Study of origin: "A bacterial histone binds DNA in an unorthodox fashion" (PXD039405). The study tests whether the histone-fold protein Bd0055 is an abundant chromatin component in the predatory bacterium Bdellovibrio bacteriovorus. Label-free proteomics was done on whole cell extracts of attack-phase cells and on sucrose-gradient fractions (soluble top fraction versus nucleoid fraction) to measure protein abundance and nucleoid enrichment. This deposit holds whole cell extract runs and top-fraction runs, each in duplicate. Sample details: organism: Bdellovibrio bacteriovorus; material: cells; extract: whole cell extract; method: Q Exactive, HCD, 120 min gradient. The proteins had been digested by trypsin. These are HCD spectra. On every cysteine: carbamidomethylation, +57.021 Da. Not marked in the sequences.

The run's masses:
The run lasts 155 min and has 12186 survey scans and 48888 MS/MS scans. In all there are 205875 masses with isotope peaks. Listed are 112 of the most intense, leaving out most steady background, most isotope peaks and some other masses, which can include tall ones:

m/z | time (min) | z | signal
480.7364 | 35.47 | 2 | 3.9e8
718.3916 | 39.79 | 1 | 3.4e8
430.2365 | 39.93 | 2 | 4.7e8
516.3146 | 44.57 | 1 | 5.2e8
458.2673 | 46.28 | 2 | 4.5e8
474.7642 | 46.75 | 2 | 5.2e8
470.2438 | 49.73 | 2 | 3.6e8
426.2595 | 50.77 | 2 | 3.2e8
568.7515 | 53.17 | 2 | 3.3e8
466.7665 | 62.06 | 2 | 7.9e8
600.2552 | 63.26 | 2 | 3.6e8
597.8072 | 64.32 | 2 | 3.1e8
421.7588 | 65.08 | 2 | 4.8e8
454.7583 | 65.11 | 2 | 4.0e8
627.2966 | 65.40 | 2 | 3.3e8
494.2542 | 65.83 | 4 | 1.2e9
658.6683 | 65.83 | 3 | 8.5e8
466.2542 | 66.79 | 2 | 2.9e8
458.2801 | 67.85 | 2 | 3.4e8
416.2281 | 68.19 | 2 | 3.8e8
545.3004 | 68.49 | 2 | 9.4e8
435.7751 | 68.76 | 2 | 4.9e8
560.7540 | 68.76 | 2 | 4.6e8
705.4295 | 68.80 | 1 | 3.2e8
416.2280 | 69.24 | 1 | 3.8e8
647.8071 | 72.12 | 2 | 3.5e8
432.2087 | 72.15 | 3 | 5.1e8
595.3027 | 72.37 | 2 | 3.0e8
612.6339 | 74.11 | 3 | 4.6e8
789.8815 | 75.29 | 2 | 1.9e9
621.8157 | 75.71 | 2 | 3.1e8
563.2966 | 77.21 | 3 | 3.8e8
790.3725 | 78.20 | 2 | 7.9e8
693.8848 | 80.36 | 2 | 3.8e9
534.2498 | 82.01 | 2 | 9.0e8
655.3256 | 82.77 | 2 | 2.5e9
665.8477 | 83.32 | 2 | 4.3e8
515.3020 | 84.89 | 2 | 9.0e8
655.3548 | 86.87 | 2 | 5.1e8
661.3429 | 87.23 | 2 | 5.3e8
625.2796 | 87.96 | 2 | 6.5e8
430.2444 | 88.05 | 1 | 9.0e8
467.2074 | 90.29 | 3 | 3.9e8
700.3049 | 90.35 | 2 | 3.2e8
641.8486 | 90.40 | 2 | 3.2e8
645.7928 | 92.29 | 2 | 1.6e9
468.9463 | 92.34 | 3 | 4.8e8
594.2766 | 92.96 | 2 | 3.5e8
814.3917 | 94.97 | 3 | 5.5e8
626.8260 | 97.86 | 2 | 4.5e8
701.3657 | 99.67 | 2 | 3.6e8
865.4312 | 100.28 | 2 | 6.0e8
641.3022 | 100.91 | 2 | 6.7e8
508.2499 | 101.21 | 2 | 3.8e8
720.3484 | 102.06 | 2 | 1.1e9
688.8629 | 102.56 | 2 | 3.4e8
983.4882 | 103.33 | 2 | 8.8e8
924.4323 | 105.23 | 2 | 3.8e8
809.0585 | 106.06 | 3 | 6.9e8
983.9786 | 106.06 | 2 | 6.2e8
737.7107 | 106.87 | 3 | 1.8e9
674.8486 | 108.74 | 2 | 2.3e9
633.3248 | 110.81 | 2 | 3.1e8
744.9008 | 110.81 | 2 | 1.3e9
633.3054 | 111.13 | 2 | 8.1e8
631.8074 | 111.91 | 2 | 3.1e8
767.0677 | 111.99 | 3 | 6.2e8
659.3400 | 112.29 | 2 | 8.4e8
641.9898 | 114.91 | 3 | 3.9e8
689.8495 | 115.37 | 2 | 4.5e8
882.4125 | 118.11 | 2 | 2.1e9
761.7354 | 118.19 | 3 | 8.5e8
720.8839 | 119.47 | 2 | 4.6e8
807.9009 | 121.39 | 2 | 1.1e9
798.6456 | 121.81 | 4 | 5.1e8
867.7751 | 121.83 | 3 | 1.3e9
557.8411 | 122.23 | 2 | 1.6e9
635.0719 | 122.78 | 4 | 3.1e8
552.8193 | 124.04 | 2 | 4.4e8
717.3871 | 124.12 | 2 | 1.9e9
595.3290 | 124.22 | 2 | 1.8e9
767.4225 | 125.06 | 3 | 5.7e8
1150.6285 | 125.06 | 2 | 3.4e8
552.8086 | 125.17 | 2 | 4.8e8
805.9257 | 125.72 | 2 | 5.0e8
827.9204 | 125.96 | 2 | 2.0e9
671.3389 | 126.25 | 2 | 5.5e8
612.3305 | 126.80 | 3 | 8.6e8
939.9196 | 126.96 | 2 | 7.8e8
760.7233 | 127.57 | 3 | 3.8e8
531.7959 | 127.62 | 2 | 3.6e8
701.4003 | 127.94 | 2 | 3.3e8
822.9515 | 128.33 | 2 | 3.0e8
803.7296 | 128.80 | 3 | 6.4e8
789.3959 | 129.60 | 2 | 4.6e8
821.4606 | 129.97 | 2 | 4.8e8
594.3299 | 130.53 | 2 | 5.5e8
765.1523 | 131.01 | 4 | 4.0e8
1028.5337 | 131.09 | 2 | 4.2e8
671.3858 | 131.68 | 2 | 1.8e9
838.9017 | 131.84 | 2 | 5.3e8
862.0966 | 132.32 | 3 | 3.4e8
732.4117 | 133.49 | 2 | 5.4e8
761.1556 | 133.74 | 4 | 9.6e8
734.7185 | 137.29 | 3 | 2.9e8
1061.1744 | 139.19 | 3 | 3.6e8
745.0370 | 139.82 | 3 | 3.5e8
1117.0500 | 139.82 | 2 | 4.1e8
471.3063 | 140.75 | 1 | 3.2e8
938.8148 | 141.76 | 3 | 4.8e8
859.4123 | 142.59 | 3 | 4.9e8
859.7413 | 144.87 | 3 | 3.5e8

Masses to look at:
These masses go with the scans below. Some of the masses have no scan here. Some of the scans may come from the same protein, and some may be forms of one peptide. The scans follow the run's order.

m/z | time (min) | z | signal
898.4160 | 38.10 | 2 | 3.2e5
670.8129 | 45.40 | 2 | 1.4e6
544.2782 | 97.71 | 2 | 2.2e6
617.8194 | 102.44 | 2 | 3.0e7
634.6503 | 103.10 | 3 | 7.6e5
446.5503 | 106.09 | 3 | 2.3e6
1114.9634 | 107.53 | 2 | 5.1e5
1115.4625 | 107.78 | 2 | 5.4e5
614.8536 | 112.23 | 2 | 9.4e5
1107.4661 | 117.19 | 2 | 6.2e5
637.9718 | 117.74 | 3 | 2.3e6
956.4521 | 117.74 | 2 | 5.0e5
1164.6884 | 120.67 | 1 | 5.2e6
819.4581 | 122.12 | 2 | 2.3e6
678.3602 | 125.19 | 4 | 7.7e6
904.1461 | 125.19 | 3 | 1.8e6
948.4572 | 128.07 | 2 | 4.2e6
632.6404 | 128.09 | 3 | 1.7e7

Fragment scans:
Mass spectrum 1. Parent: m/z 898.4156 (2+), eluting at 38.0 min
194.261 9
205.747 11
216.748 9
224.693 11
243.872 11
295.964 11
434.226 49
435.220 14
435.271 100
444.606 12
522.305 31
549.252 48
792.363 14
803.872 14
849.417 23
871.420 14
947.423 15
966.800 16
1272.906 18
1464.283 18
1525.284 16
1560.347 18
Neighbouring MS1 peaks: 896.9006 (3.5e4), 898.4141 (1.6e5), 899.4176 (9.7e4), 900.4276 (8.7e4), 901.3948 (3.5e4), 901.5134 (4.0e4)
Labelled peaks: -
Shortlist: none found

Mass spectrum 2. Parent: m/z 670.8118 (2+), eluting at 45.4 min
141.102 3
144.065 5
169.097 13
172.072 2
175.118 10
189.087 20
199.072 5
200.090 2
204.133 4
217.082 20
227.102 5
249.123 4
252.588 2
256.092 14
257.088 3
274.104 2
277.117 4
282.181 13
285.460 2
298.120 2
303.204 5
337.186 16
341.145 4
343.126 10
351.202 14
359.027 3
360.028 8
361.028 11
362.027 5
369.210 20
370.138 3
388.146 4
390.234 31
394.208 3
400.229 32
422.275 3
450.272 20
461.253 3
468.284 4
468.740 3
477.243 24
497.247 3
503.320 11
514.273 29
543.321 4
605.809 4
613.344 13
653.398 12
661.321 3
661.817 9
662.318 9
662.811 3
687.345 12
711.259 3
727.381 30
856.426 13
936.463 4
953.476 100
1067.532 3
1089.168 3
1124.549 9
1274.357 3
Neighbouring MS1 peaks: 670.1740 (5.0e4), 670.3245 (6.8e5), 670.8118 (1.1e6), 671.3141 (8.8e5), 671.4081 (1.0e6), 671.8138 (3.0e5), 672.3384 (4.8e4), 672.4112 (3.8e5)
Labelled peaks:
  175.118 y1 +R
  400.229 y3 +PQ
  514.273 y4 +N
  613.344 y5 +V
  727.381 y6 +N
  856.426 y7 +E
  953.476 y8 +P
  477.243 y8^2
  1067.532 y9 +N
  1124.549 y10 +G
  217.082 b2 +DT
  274.104 b3 +G
  388.146 b4 +N
  497.247 y4-17
  936.463 y8-17
  199.072 b2-18
  256.092 b3-18
  370.138 b4-18
  711.259 b7-17
  189.087 a2
  172.072 int GN
  227.102 int PE
  341.145 int NPE
Shortlist:
  DTGNPENVNPQR [99%]
Protein: Xaa-Pro aminopeptidase (pepP, Q6MN88)

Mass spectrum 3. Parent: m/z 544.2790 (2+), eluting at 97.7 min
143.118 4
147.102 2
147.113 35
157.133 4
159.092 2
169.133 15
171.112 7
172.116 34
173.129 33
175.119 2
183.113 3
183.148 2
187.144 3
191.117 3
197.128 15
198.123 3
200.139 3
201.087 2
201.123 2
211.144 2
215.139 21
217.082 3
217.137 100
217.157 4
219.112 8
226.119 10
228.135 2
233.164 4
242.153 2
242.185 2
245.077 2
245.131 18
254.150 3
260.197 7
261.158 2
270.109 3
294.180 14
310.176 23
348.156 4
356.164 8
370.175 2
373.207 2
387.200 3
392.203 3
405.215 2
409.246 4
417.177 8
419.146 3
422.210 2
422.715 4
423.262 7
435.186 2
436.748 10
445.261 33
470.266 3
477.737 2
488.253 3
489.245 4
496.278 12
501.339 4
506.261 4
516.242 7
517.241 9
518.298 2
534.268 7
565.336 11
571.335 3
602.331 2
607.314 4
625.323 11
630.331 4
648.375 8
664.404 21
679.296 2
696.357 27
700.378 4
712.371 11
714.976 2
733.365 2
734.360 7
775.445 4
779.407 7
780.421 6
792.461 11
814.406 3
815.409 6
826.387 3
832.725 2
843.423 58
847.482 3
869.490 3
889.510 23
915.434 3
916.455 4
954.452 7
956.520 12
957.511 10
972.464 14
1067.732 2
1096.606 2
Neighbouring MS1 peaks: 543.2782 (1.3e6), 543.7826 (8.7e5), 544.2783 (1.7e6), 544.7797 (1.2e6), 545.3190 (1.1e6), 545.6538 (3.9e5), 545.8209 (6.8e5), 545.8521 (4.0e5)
Labelled peaks:
  147.113 y1 +K
  310.176 y2 +Y
  409.246 y3 +V
  496.278 y4 +S
  625.323 y5 +E
  696.357 y6 +A
  843.423 y7 +F
  422.210 y7^2
  956.520 y8 +L
  245.131 b2 +ML
  392.203 b3 +F
  607.314 y5-18
  826.387 y7-17
  217.137 a2
  348.156 int FAE
  435.186 int FAES
Shortlist:
  MLFAESVYK [99%]
Protein: Xaa-Pro aminopeptidase (pepP, Q6MN88)

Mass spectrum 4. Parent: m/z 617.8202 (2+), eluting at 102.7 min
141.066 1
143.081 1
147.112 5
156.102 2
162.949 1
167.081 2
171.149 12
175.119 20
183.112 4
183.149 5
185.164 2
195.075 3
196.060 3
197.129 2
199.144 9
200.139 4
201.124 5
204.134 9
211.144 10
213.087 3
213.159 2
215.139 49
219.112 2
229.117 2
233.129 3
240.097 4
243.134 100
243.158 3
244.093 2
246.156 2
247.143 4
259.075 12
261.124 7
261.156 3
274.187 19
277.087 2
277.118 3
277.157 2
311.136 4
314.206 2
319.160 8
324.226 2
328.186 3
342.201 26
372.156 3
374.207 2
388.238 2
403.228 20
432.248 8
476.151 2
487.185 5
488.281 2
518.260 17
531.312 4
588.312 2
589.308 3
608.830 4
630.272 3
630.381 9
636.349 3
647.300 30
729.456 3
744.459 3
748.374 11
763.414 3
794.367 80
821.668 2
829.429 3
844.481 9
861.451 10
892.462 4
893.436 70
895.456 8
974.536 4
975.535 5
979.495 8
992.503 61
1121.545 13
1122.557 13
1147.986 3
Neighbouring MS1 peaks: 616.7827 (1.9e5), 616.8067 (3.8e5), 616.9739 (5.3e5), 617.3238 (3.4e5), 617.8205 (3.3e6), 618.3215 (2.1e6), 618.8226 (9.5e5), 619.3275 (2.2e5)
Labelled peaks:
  175.119 y1 +R
  274.187 y2 +V
  403.228 y3 +E
  518.260 y4 +D
  647.300 y5 +E
  794.367 y6 +F
  893.436 y7 +V
  992.503 y8 +V
  1121.545 y9 +E
  243.134 b2 +IE
  342.201 b3 +V
  630.272 y5-17
  215.139 a2
  314.206 a3
  171.149 int VV-28
  199.144 int VV
  201.124 int EV-28
  229.117 int EV
  247.143 int VF
  277.118 int FE
  328.186 int EVV
  1122.557 y9 isotope
Shortlist:
  IEVVFEDEVR [99%]
Protein: Uncharacterized protein (Bd1320, Q6MND8)

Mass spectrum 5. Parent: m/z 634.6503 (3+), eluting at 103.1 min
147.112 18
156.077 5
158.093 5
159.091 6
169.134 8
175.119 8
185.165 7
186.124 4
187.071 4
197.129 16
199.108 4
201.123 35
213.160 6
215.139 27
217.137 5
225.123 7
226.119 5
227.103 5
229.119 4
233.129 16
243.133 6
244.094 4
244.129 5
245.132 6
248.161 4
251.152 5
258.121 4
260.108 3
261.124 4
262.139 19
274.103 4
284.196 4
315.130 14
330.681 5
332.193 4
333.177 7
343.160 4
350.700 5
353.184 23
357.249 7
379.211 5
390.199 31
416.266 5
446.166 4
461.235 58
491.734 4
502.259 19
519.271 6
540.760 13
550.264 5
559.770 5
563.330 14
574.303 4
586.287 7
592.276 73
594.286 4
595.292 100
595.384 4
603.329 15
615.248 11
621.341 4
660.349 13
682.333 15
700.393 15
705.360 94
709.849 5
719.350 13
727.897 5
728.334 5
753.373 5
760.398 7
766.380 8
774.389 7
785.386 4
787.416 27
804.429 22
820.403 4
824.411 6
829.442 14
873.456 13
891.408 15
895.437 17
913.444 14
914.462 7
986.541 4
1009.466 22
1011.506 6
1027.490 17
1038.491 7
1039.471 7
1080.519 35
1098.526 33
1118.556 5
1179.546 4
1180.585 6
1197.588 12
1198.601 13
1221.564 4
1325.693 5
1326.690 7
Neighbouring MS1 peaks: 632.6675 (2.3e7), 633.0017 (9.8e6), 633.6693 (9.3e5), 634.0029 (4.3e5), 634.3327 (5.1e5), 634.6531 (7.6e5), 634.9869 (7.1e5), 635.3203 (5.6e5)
Labelled peaks:
  147.112 y1 +K
  262.139 y2 +D
  333.177 y3 +A
  390.199 y4 +G
  461.235 y5 +A
  592.276 y6 +M
  705.360 y7 +L
  353.184 y7^2
  804.429 y8 +V
  1118.556 y11 +ENA
  559.770 y11^2
  709.849 y13^2 +HY
  766.380 y14^2 +L
  243.133 b2 +EL
  621.341 b5 +QLH
  913.444 b7 +YE
  1027.490 b8 +N
  1098.526 b9 +A
  1197.588 b10 +V
  785.386 b14^2
  244.129 y2-18
  225.123 b2-18
  603.329 b5-18
  895.437 b7-18
  1009.466 b8-18
  1080.519 b9-18
  540.760 b9-18^2
  215.139 a2
  185.165 int VL-28
  187.071 int AD
  213.160 int VL
  217.137 int LM-28
  244.094 int EN
  245.132 int LM
  251.152 int LH
  260.108 int MAG
  284.196 int AVL
  315.130 int ENA
  379.211 int QLH
  1198.601 b10 isotope
Shortlist:
  ELQLHYENAVLMAGADK [99%]
Protein: Xaa-Pro aminopeptidase (pepP, Q6MN88)

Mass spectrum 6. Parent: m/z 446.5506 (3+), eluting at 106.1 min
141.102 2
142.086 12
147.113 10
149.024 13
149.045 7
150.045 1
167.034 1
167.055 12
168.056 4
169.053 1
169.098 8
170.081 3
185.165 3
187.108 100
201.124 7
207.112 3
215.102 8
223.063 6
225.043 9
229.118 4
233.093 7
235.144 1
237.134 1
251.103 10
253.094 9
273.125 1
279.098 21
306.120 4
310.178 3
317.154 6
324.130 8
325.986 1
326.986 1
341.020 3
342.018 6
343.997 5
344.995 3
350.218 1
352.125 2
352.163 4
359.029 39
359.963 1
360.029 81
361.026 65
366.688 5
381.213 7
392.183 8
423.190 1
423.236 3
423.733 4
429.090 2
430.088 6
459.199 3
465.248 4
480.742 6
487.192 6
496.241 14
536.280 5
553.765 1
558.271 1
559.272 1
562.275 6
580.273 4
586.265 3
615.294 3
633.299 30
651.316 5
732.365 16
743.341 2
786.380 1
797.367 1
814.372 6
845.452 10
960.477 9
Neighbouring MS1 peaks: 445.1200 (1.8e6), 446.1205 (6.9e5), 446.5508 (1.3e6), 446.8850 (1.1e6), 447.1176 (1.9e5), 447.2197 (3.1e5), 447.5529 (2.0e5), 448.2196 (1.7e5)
Labelled peaks:
  147.113 y1 +K
  310.178 y2 +Y
  381.213 y3 +A
  496.241 y4 +D
  633.299 y5 +H
  317.154 y5^2
  732.365 y6 +V
  366.688 y6^2
  845.452 y7 +L
  960.477 y8 +D
  480.742 y8^2
  562.275 y9^2 +Y
  215.102 b2 +DV
  615.294 y5-18
  553.765 y9-17^2
  187.108 a2
  324.130 int HDA
  350.218 int LVH
  352.163 int VHD
  392.183 int YDL
  465.248 int DLVH
  487.192 int HDAY
Shortlist:
  DVYDLVHDAYK [99%]
Protein: Xaa-Pro aminopeptidase (pepP, Q6MN88)

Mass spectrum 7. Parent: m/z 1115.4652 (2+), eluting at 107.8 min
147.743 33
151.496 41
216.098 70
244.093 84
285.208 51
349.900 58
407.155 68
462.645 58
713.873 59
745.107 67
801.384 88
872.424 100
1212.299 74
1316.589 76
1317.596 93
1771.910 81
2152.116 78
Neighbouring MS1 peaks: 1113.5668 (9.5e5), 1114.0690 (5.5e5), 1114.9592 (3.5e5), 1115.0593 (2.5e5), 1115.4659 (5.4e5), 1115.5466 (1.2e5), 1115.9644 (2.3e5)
Labelled peaks:
  801.384 y7
  872.424 y8 +A
  1316.589 y13
  244.093 b2 +NE
  407.155 b3 +Y
  216.098 a2
  1317.596 y13 isotope
Shortlist:
  NEYDMLM(+15.99)SNDGAATATYSMK with an M+1 precursor [55%]
  NEYDM(+15.99)LMSNDGAATATYSMK with an M+1 precursor [35%]
The doubt is over which residue is modified.
Protein: Uncharacterized protein (Bd1320, Q6MND8)

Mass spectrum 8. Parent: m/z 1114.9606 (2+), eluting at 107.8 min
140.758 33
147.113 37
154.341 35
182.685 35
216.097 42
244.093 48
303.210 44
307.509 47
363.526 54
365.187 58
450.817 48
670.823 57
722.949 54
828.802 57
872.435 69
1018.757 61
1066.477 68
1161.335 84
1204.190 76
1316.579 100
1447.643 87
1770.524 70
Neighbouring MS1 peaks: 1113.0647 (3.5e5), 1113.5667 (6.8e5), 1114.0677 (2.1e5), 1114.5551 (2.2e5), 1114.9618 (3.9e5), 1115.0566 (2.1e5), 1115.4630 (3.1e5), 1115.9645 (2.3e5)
Labelled peaks:
  147.113 y1 +K
  365.187 y3 +SM
  872.435 y8
  1316.579 y13
  1447.643 y14 +M
  244.093 b2 +NE
  216.097 a2
Shortlist:
  NEYDM(+15.99)LMSNDGAATATYSMK [80%]
  NEYDMLM(+15.99)SNDGAATATYSMK [5%]
The doubt is over which residue is modified.
Protein: Uncharacterized protein (Bd1320, Q6MND8)

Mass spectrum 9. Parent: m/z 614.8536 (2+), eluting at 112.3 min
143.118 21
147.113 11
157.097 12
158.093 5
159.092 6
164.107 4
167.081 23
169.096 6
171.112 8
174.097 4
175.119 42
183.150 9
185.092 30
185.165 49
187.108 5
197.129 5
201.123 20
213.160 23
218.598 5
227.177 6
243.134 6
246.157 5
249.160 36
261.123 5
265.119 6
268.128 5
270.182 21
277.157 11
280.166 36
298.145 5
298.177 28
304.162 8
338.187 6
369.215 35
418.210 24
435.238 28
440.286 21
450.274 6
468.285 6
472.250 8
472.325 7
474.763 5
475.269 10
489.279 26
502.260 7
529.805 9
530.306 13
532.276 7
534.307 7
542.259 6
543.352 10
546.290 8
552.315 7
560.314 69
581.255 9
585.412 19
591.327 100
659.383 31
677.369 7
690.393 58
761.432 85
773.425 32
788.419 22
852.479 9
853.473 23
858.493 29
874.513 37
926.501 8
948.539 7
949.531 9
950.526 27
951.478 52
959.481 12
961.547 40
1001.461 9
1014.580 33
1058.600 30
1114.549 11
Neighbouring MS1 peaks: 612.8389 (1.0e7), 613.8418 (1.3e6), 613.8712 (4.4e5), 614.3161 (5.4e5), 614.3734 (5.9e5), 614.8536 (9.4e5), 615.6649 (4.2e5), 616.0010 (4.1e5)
Labelled peaks:
  175.119 y1 +R
  338.187 y2 +Y
  435.238 y3 +P
  534.307 y4 +V
  591.327 y5 +G
  690.393 y6 +V
  761.432 y7 +A
  874.513 y8 +L
  961.547 y9 +S
  1058.600 y10 +P
  529.805 y10^2
  171.112 b2 +GL
  468.285 b5 +PSL
  158.093 y1-17
  418.210 y3-17
  450.274 b5-18
  143.118 a2
  440.286 a5
  280.166 int LPS-18
  298.177 int LPS
  369.215 int PSLA
Shortlist:
  GLPSLAVGVPYR [99%]
Protein: Fibronectin type-III domain-containing protein (Bd3028, Q6MIW7)

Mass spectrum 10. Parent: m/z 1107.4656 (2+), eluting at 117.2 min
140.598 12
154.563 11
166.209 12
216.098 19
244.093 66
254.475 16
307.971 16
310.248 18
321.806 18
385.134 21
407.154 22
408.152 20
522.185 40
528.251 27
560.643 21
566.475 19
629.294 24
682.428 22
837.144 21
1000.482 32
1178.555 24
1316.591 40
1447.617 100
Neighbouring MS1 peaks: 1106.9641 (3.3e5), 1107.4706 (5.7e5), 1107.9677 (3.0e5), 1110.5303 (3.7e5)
Labelled peaks:
  528.251 y4
  629.294 y5 +T
  1000.482 y10
  1316.591 y13 +SND
  1447.617 y14 +M
  244.093 b2 +NE
  407.154 b3 +Y
  522.185 b4 +D
  216.098 a2
Shortlist:
  NEYDMLMSNDGAATATYSMK with an M+1 precursor [90%]
Protein: Uncharacterized protein (Bd1320, Q6MND8)

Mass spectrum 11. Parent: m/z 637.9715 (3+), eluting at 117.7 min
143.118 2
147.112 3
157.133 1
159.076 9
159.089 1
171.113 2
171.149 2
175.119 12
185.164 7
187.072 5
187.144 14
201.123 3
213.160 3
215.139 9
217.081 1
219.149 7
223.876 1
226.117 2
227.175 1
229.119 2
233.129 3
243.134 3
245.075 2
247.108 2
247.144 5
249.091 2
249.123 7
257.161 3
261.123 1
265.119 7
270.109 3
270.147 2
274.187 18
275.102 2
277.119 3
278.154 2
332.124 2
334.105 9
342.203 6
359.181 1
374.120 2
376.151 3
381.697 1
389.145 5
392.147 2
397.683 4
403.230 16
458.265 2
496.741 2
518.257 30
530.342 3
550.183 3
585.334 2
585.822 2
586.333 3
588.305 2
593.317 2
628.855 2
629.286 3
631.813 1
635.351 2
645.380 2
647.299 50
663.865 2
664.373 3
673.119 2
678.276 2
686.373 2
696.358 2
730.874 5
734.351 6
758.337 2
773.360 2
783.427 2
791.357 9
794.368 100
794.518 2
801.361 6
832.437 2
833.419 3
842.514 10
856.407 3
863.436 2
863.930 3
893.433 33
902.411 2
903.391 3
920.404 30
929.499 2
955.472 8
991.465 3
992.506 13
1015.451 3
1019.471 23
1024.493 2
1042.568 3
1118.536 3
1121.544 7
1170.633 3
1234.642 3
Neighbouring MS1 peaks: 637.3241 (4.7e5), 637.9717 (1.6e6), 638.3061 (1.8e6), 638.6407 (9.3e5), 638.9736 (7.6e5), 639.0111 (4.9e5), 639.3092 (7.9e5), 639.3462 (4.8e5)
Against scan 4, the neutral mass is about 677.27 Da heavier. Recurring here: scan 4's y2, y3, y4, y5, y6, y7, y8 and y9. Moved by the same mass: scan 4's b2 to 920.404 (b8 here), b3 to 1019.471 (b9 here).
Labelled peaks:
  175.119 y1 +R
  274.187 y2 +V
  403.230 y3 +E
  518.257 y4 +D
  647.299 y5 +E
  794.368 y6 +F
  397.683 y6^2
  893.433 y7 +V
  992.506 y8 +V
  1121.544 y9 +E
  1234.642 y10 +I
  187.072 b2 +DA
  334.105 b3 +M(+15.99)
  550.183 b5 +TD
  678.276 b6 +K
  791.357 b7 +I
  920.404 b8 +E
  1019.471 b9 +V
  1118.536 b10 +V
  257.161 y2-17
  629.286 y5-18
  730.874 y12-17^2
  270.109 b3-64
  773.360 b7-18
  856.407 b8-64
  955.472 b9-64
  159.076 a2
  201.123 int EV-28
  215.139 int IE-28
  217.081 int TD
  219.149 int VF-28
  229.119 int EV
  243.134 int IE
  245.075 int ED
  247.144 int VF
  249.091 int M(+15.99)T
  249.123 int FE-28
  277.119 int FE
  342.203 int IEV
  374.120 int EDE
  392.147 int FED
Shortlist:
  DAM(+15.99)TDKIEVVFEDEVR [99%]
Protein: Uncharacterized protein (Bd1320, Q6MND8)

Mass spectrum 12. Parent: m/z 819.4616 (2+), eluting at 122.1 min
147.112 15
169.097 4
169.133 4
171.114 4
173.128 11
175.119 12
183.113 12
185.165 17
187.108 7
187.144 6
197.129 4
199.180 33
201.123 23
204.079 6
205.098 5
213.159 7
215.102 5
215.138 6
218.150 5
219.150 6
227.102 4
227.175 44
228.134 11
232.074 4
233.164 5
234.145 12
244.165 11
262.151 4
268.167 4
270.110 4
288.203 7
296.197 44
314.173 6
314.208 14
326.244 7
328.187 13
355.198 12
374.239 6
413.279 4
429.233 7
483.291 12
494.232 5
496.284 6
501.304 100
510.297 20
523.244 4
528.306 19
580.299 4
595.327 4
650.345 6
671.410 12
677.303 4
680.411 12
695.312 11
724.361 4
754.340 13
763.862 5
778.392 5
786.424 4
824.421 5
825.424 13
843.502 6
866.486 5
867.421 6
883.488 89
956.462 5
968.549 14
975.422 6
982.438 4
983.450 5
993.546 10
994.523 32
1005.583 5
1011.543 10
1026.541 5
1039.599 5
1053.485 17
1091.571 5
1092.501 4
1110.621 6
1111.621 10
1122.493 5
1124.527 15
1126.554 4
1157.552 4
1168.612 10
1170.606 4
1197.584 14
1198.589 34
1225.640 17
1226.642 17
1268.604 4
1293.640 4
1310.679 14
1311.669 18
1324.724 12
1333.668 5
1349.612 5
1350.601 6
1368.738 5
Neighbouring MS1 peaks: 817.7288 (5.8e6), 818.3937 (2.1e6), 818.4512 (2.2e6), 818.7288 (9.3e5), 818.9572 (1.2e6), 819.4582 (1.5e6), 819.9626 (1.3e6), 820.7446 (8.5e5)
Labelled peaks:
  147.112 y1 +K
  234.145 y2 +S
  501.304 y5 +PGL
  671.410 y7 +GL
  786.424 y8 +D
  883.488 y9 +P
  1011.543 y10 +Q
  1110.621 y11 +V
  1225.640 y12 +D
  1324.724 y13 +V
  201.123 b2 +VT
  314.208 b3 +I
  413.279 b4 +V
  528.306 b5 +D
  483.291 y5-18
  993.546 y10-18
  994.523 y10-17
  183.113 b2-18
  296.197 b3-18
  510.297 b5-18
  173.128 a2
  171.114 int GL
  185.165 int IV-28
  187.108 int VD-28
  187.144 int TI-28
  197.129 int TI-18
  213.159 int IV
  215.102 int VD
  215.138 int TI
  228.134 int VQ
  268.167 int GLP
  270.110 int PDG
  314.173 int VDV
  328.187 int IVD
  355.198 int PGLS
  429.233 int TIVD
  1226.642 y12 isotope
Shortlist:
  VTIVDVQPDGLPGLSK [99%]
Protein: Fibronectin type-III domain-containing protein (Bd3028, Q6MIW7)

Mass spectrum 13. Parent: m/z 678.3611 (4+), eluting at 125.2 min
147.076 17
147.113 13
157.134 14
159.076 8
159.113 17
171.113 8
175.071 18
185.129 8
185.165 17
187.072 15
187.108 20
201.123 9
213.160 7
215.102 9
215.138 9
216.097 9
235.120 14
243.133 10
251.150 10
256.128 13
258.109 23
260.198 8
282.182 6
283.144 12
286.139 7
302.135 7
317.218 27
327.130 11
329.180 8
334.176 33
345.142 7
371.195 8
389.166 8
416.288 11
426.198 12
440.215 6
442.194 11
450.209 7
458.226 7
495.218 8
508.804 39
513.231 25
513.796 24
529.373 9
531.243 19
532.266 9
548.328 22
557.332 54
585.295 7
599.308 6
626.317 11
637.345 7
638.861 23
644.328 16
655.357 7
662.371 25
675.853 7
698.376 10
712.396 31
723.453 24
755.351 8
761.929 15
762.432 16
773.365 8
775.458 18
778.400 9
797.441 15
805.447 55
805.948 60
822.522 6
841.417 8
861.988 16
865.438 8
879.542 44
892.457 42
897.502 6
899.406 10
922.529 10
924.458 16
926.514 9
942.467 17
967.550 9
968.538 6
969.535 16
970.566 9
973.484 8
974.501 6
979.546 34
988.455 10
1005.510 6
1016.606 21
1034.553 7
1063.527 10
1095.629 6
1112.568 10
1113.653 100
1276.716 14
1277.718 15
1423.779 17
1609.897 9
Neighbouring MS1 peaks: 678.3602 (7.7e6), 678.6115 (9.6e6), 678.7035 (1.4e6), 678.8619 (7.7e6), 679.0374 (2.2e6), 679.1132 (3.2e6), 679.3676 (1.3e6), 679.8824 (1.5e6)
Labelled peaks:
  147.113 y1 +K
  260.198 y2 +L
  317.218 y3 +G
  159.113 y3^2
  416.288 y4 +V
  529.373 y5 +L
  723.453 y7 +GH
  822.522 y8 +V
  879.542 y9 +G
  1016.606 y10 +H
  508.804 y10^2
  1113.653 y11 +P
  557.332 y11^2
  1276.716 y12 +Y
  638.861 y12^2
  1423.779 y13 +F
  712.396 y13^2
  761.929 y14^2 +V
  1609.897 y15 +S
  805.447 y15^2
  861.988 y16^2 +I
  897.502 y17^2 +A
  969.535 y19^2 +SG
  175.071 b2 +SS
  389.166 b4 +VD
  531.243 b6 +AA
  644.328 b7 +L
  773.365 b8 +E
  988.455 b11 +SGA
  256.128 b3-18
  442.194 b5-18
  513.231 b6-18
  626.317 b7-18
  755.351 b8-18
  899.406 b10-18
  147.076 a2
  157.134 int AL-28
  159.076 int DA-28
  171.113 int GL
  185.129 int AL
  185.165 int LV-28
  187.072 int DA
  187.108 int SV
  201.123 int IS
  213.160 int LV
  215.102 int VD
  215.138 int LE-28
  216.097 int SGA
  235.120 int PH
  243.133 int LE
  258.109 int DAA
  286.139 int VDA
  302.135 int SVD
  329.180 int SGAI
  334.176 int SVF
  345.142 int ESGA
  371.195 int DAAL
  762.432 y14^2 isotope
  805.948 y15^2 isotope
  1277.718 y12 isotope
Shortlist:
  SSVDAALESGAISVFYPHGVGHLVGLK [99%]
Protein: Xaa-Pro aminopeptidase (pepP, Q6MN88)
Likely co-fragmented peptide: HLFIGSEGTLGFITEATIK (3+, m/z 678.70): b2 251.150, b6 655.357, y6 662.371, y7 775.458, b8 841.417, y8 922.529, b9 942.467, y9 979.546, b11 1112.568

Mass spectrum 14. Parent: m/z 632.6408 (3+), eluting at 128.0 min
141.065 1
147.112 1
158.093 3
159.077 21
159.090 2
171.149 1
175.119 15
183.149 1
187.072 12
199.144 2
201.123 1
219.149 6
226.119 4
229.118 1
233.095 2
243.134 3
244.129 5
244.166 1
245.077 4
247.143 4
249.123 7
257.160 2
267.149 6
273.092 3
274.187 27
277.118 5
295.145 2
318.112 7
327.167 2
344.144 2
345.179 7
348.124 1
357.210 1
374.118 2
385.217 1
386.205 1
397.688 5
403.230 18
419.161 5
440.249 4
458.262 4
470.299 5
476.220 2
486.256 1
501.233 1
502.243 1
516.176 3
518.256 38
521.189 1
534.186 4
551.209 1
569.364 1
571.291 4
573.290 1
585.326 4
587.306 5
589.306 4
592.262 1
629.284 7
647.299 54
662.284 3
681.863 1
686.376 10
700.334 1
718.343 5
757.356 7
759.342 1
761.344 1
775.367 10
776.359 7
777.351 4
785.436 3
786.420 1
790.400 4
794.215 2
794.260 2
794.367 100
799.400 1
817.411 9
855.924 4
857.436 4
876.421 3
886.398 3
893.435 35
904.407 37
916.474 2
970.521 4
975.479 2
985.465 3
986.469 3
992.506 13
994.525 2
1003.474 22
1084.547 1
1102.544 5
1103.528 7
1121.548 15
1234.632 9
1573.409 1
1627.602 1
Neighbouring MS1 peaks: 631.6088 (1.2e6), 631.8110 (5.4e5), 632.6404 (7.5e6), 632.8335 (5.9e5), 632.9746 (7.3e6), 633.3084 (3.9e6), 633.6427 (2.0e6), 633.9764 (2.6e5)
Against scan 11, this peptide measures about 15.99 Da lighter. Shared peaks include that scan's y4, y5, y6, y6^2, y7, y8, y9 and y10. Moved by the same mass: that scan's b3 to 318.112, b5 to 534.186, b6 to 662.284, b7 to 775.367, b8 to 904.407.
Labelled peaks:
  175.119 y1 +R
  274.187 y2 +V
  403.230 y3 +E
  518.256 y4 +D
  647.299 y5 +E
  794.367 y6 +F
  397.688 y6^2
  893.435 y7 +V
  992.506 y8 +V
  1121.548 y9 +E
  1234.632 y10 +I
  681.863 y11^2 +K
  187.072 b2 +DA
  318.112 b3 +M
  419.161 b4 +T
  534.186 b5 +D
  662.284 b6 +K
  775.367 b7 +I
  904.407 b8 +E
  1003.474 b9 +V
  502.243 b9^2
  1102.544 b10 +V
  158.093 y1-17
  257.160 y2-17
  385.217 y3-18
  386.205 y3-17
  501.233 y4-17
  629.284 y5-18
  776.359 y6-18
  975.479 y8-17
  1103.528 y9-18
  516.176 b5-18
  757.356 b7-18
  886.398 b8-18
  985.465 b9-18
  159.077 a2
  171.149 int VV-28
  199.144 int VV
  201.123 int EV-28
  219.149 int VF-28
  229.118 int EV
  233.095 int MT
  243.134 int IE
  244.129 int DK
  245.077 int ED
  247.143 int VF
  249.123 int FE-28
  277.118 int FE
  327.167 int TDK-18
  344.144 int DEV
  345.179 int TDK
  348.124 int MTD
  357.210 int DKI
  374.118 int EDE
  458.262 int TDKI
  470.299 int KIEV
  476.220 int MTDK
  486.256 int DKIE
  521.189 int FEDE
  986.469 b9-18 isotope
Shortlist:
  DAMTDKIEVVFEDEVR [99%]
Protein: Uncharacterized protein (Bd1320, Q6MND8)

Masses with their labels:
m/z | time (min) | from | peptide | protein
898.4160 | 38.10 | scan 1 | unknown | -
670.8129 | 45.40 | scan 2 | DTGNPENVNPQR | pepP
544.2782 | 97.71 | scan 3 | MLFAESVYK | pepP
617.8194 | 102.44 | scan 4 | IEVVFEDEVR | Uncharacterized protein (Q6MND8)
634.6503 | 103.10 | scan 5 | ELQLHYENAVLMAGADK | pepP
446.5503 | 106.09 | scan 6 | DVYDLVHDAYK | pepP
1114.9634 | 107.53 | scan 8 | NEYDM(+15.99)LMSNDGAATATYSMK (site uncertain) | Uncharacterized protein (Q6MND8)
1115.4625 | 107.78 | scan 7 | NEYDMLM(+15.99)SNDGAATATYSMK with an M+1 precursor (site uncertain) | Uncharacterized protein (Q6MND8)
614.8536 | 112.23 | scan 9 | GLPSLAVGVPYR | Fibronectin type-III domain-containing protein (Q6MIW7)
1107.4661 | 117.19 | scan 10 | NEYDMLMSNDGAATATYSMK with an M+1 precursor | Uncharacterized protein (Q6MND8)
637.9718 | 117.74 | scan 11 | DAM(+15.99)TDKIEVVFEDEVR | Uncharacterized protein (Q6MND8)
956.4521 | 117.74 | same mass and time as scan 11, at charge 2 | DAM(+15.99)TDKIEVVFEDEVR | Uncharacterized protein (Q6MND8)
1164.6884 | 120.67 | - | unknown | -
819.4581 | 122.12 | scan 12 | VTIVDVQPDGLPGLSK | Fibronectin type-III domain-containing protein (Q6MIW7)
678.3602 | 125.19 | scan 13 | SSVDAALESGAISVFYPHGVGHLVGLK | pepP
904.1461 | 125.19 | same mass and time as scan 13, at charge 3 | SSVDAALESGAISVFYPHGVGHLVGLK | pepP
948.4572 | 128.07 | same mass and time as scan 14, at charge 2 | DAMTDKIEVVFEDEVR | Uncharacterized protein (Q6MND8)
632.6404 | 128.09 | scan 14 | DAMTDKIEVVFEDEVR | Uncharacterized protein (Q6MND8)

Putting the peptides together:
- Scans 2, 3, 5, 6 and 13: 5 peptides of Xaa-Pro aminopeptidase (pepP, Q6MN88). These scans cover residues 1-9, 181-197, 259-269, 304-330 and 333-344 of its 424 residues.
- Scans 4, 7, 8, 10, 11 and 14: 3 peptides of Uncharacterized protein (Bd1320, Q6MND8). These scans cover residues 84-103 and 124-139 of its 146 residues.
- Scans 9 and 12: 2 peptides of Fibronectin type-III domain-containing protein (Bd3028, Q6MIW7). These scans cover residues 295-310 and 853-864 of its 1549 residues.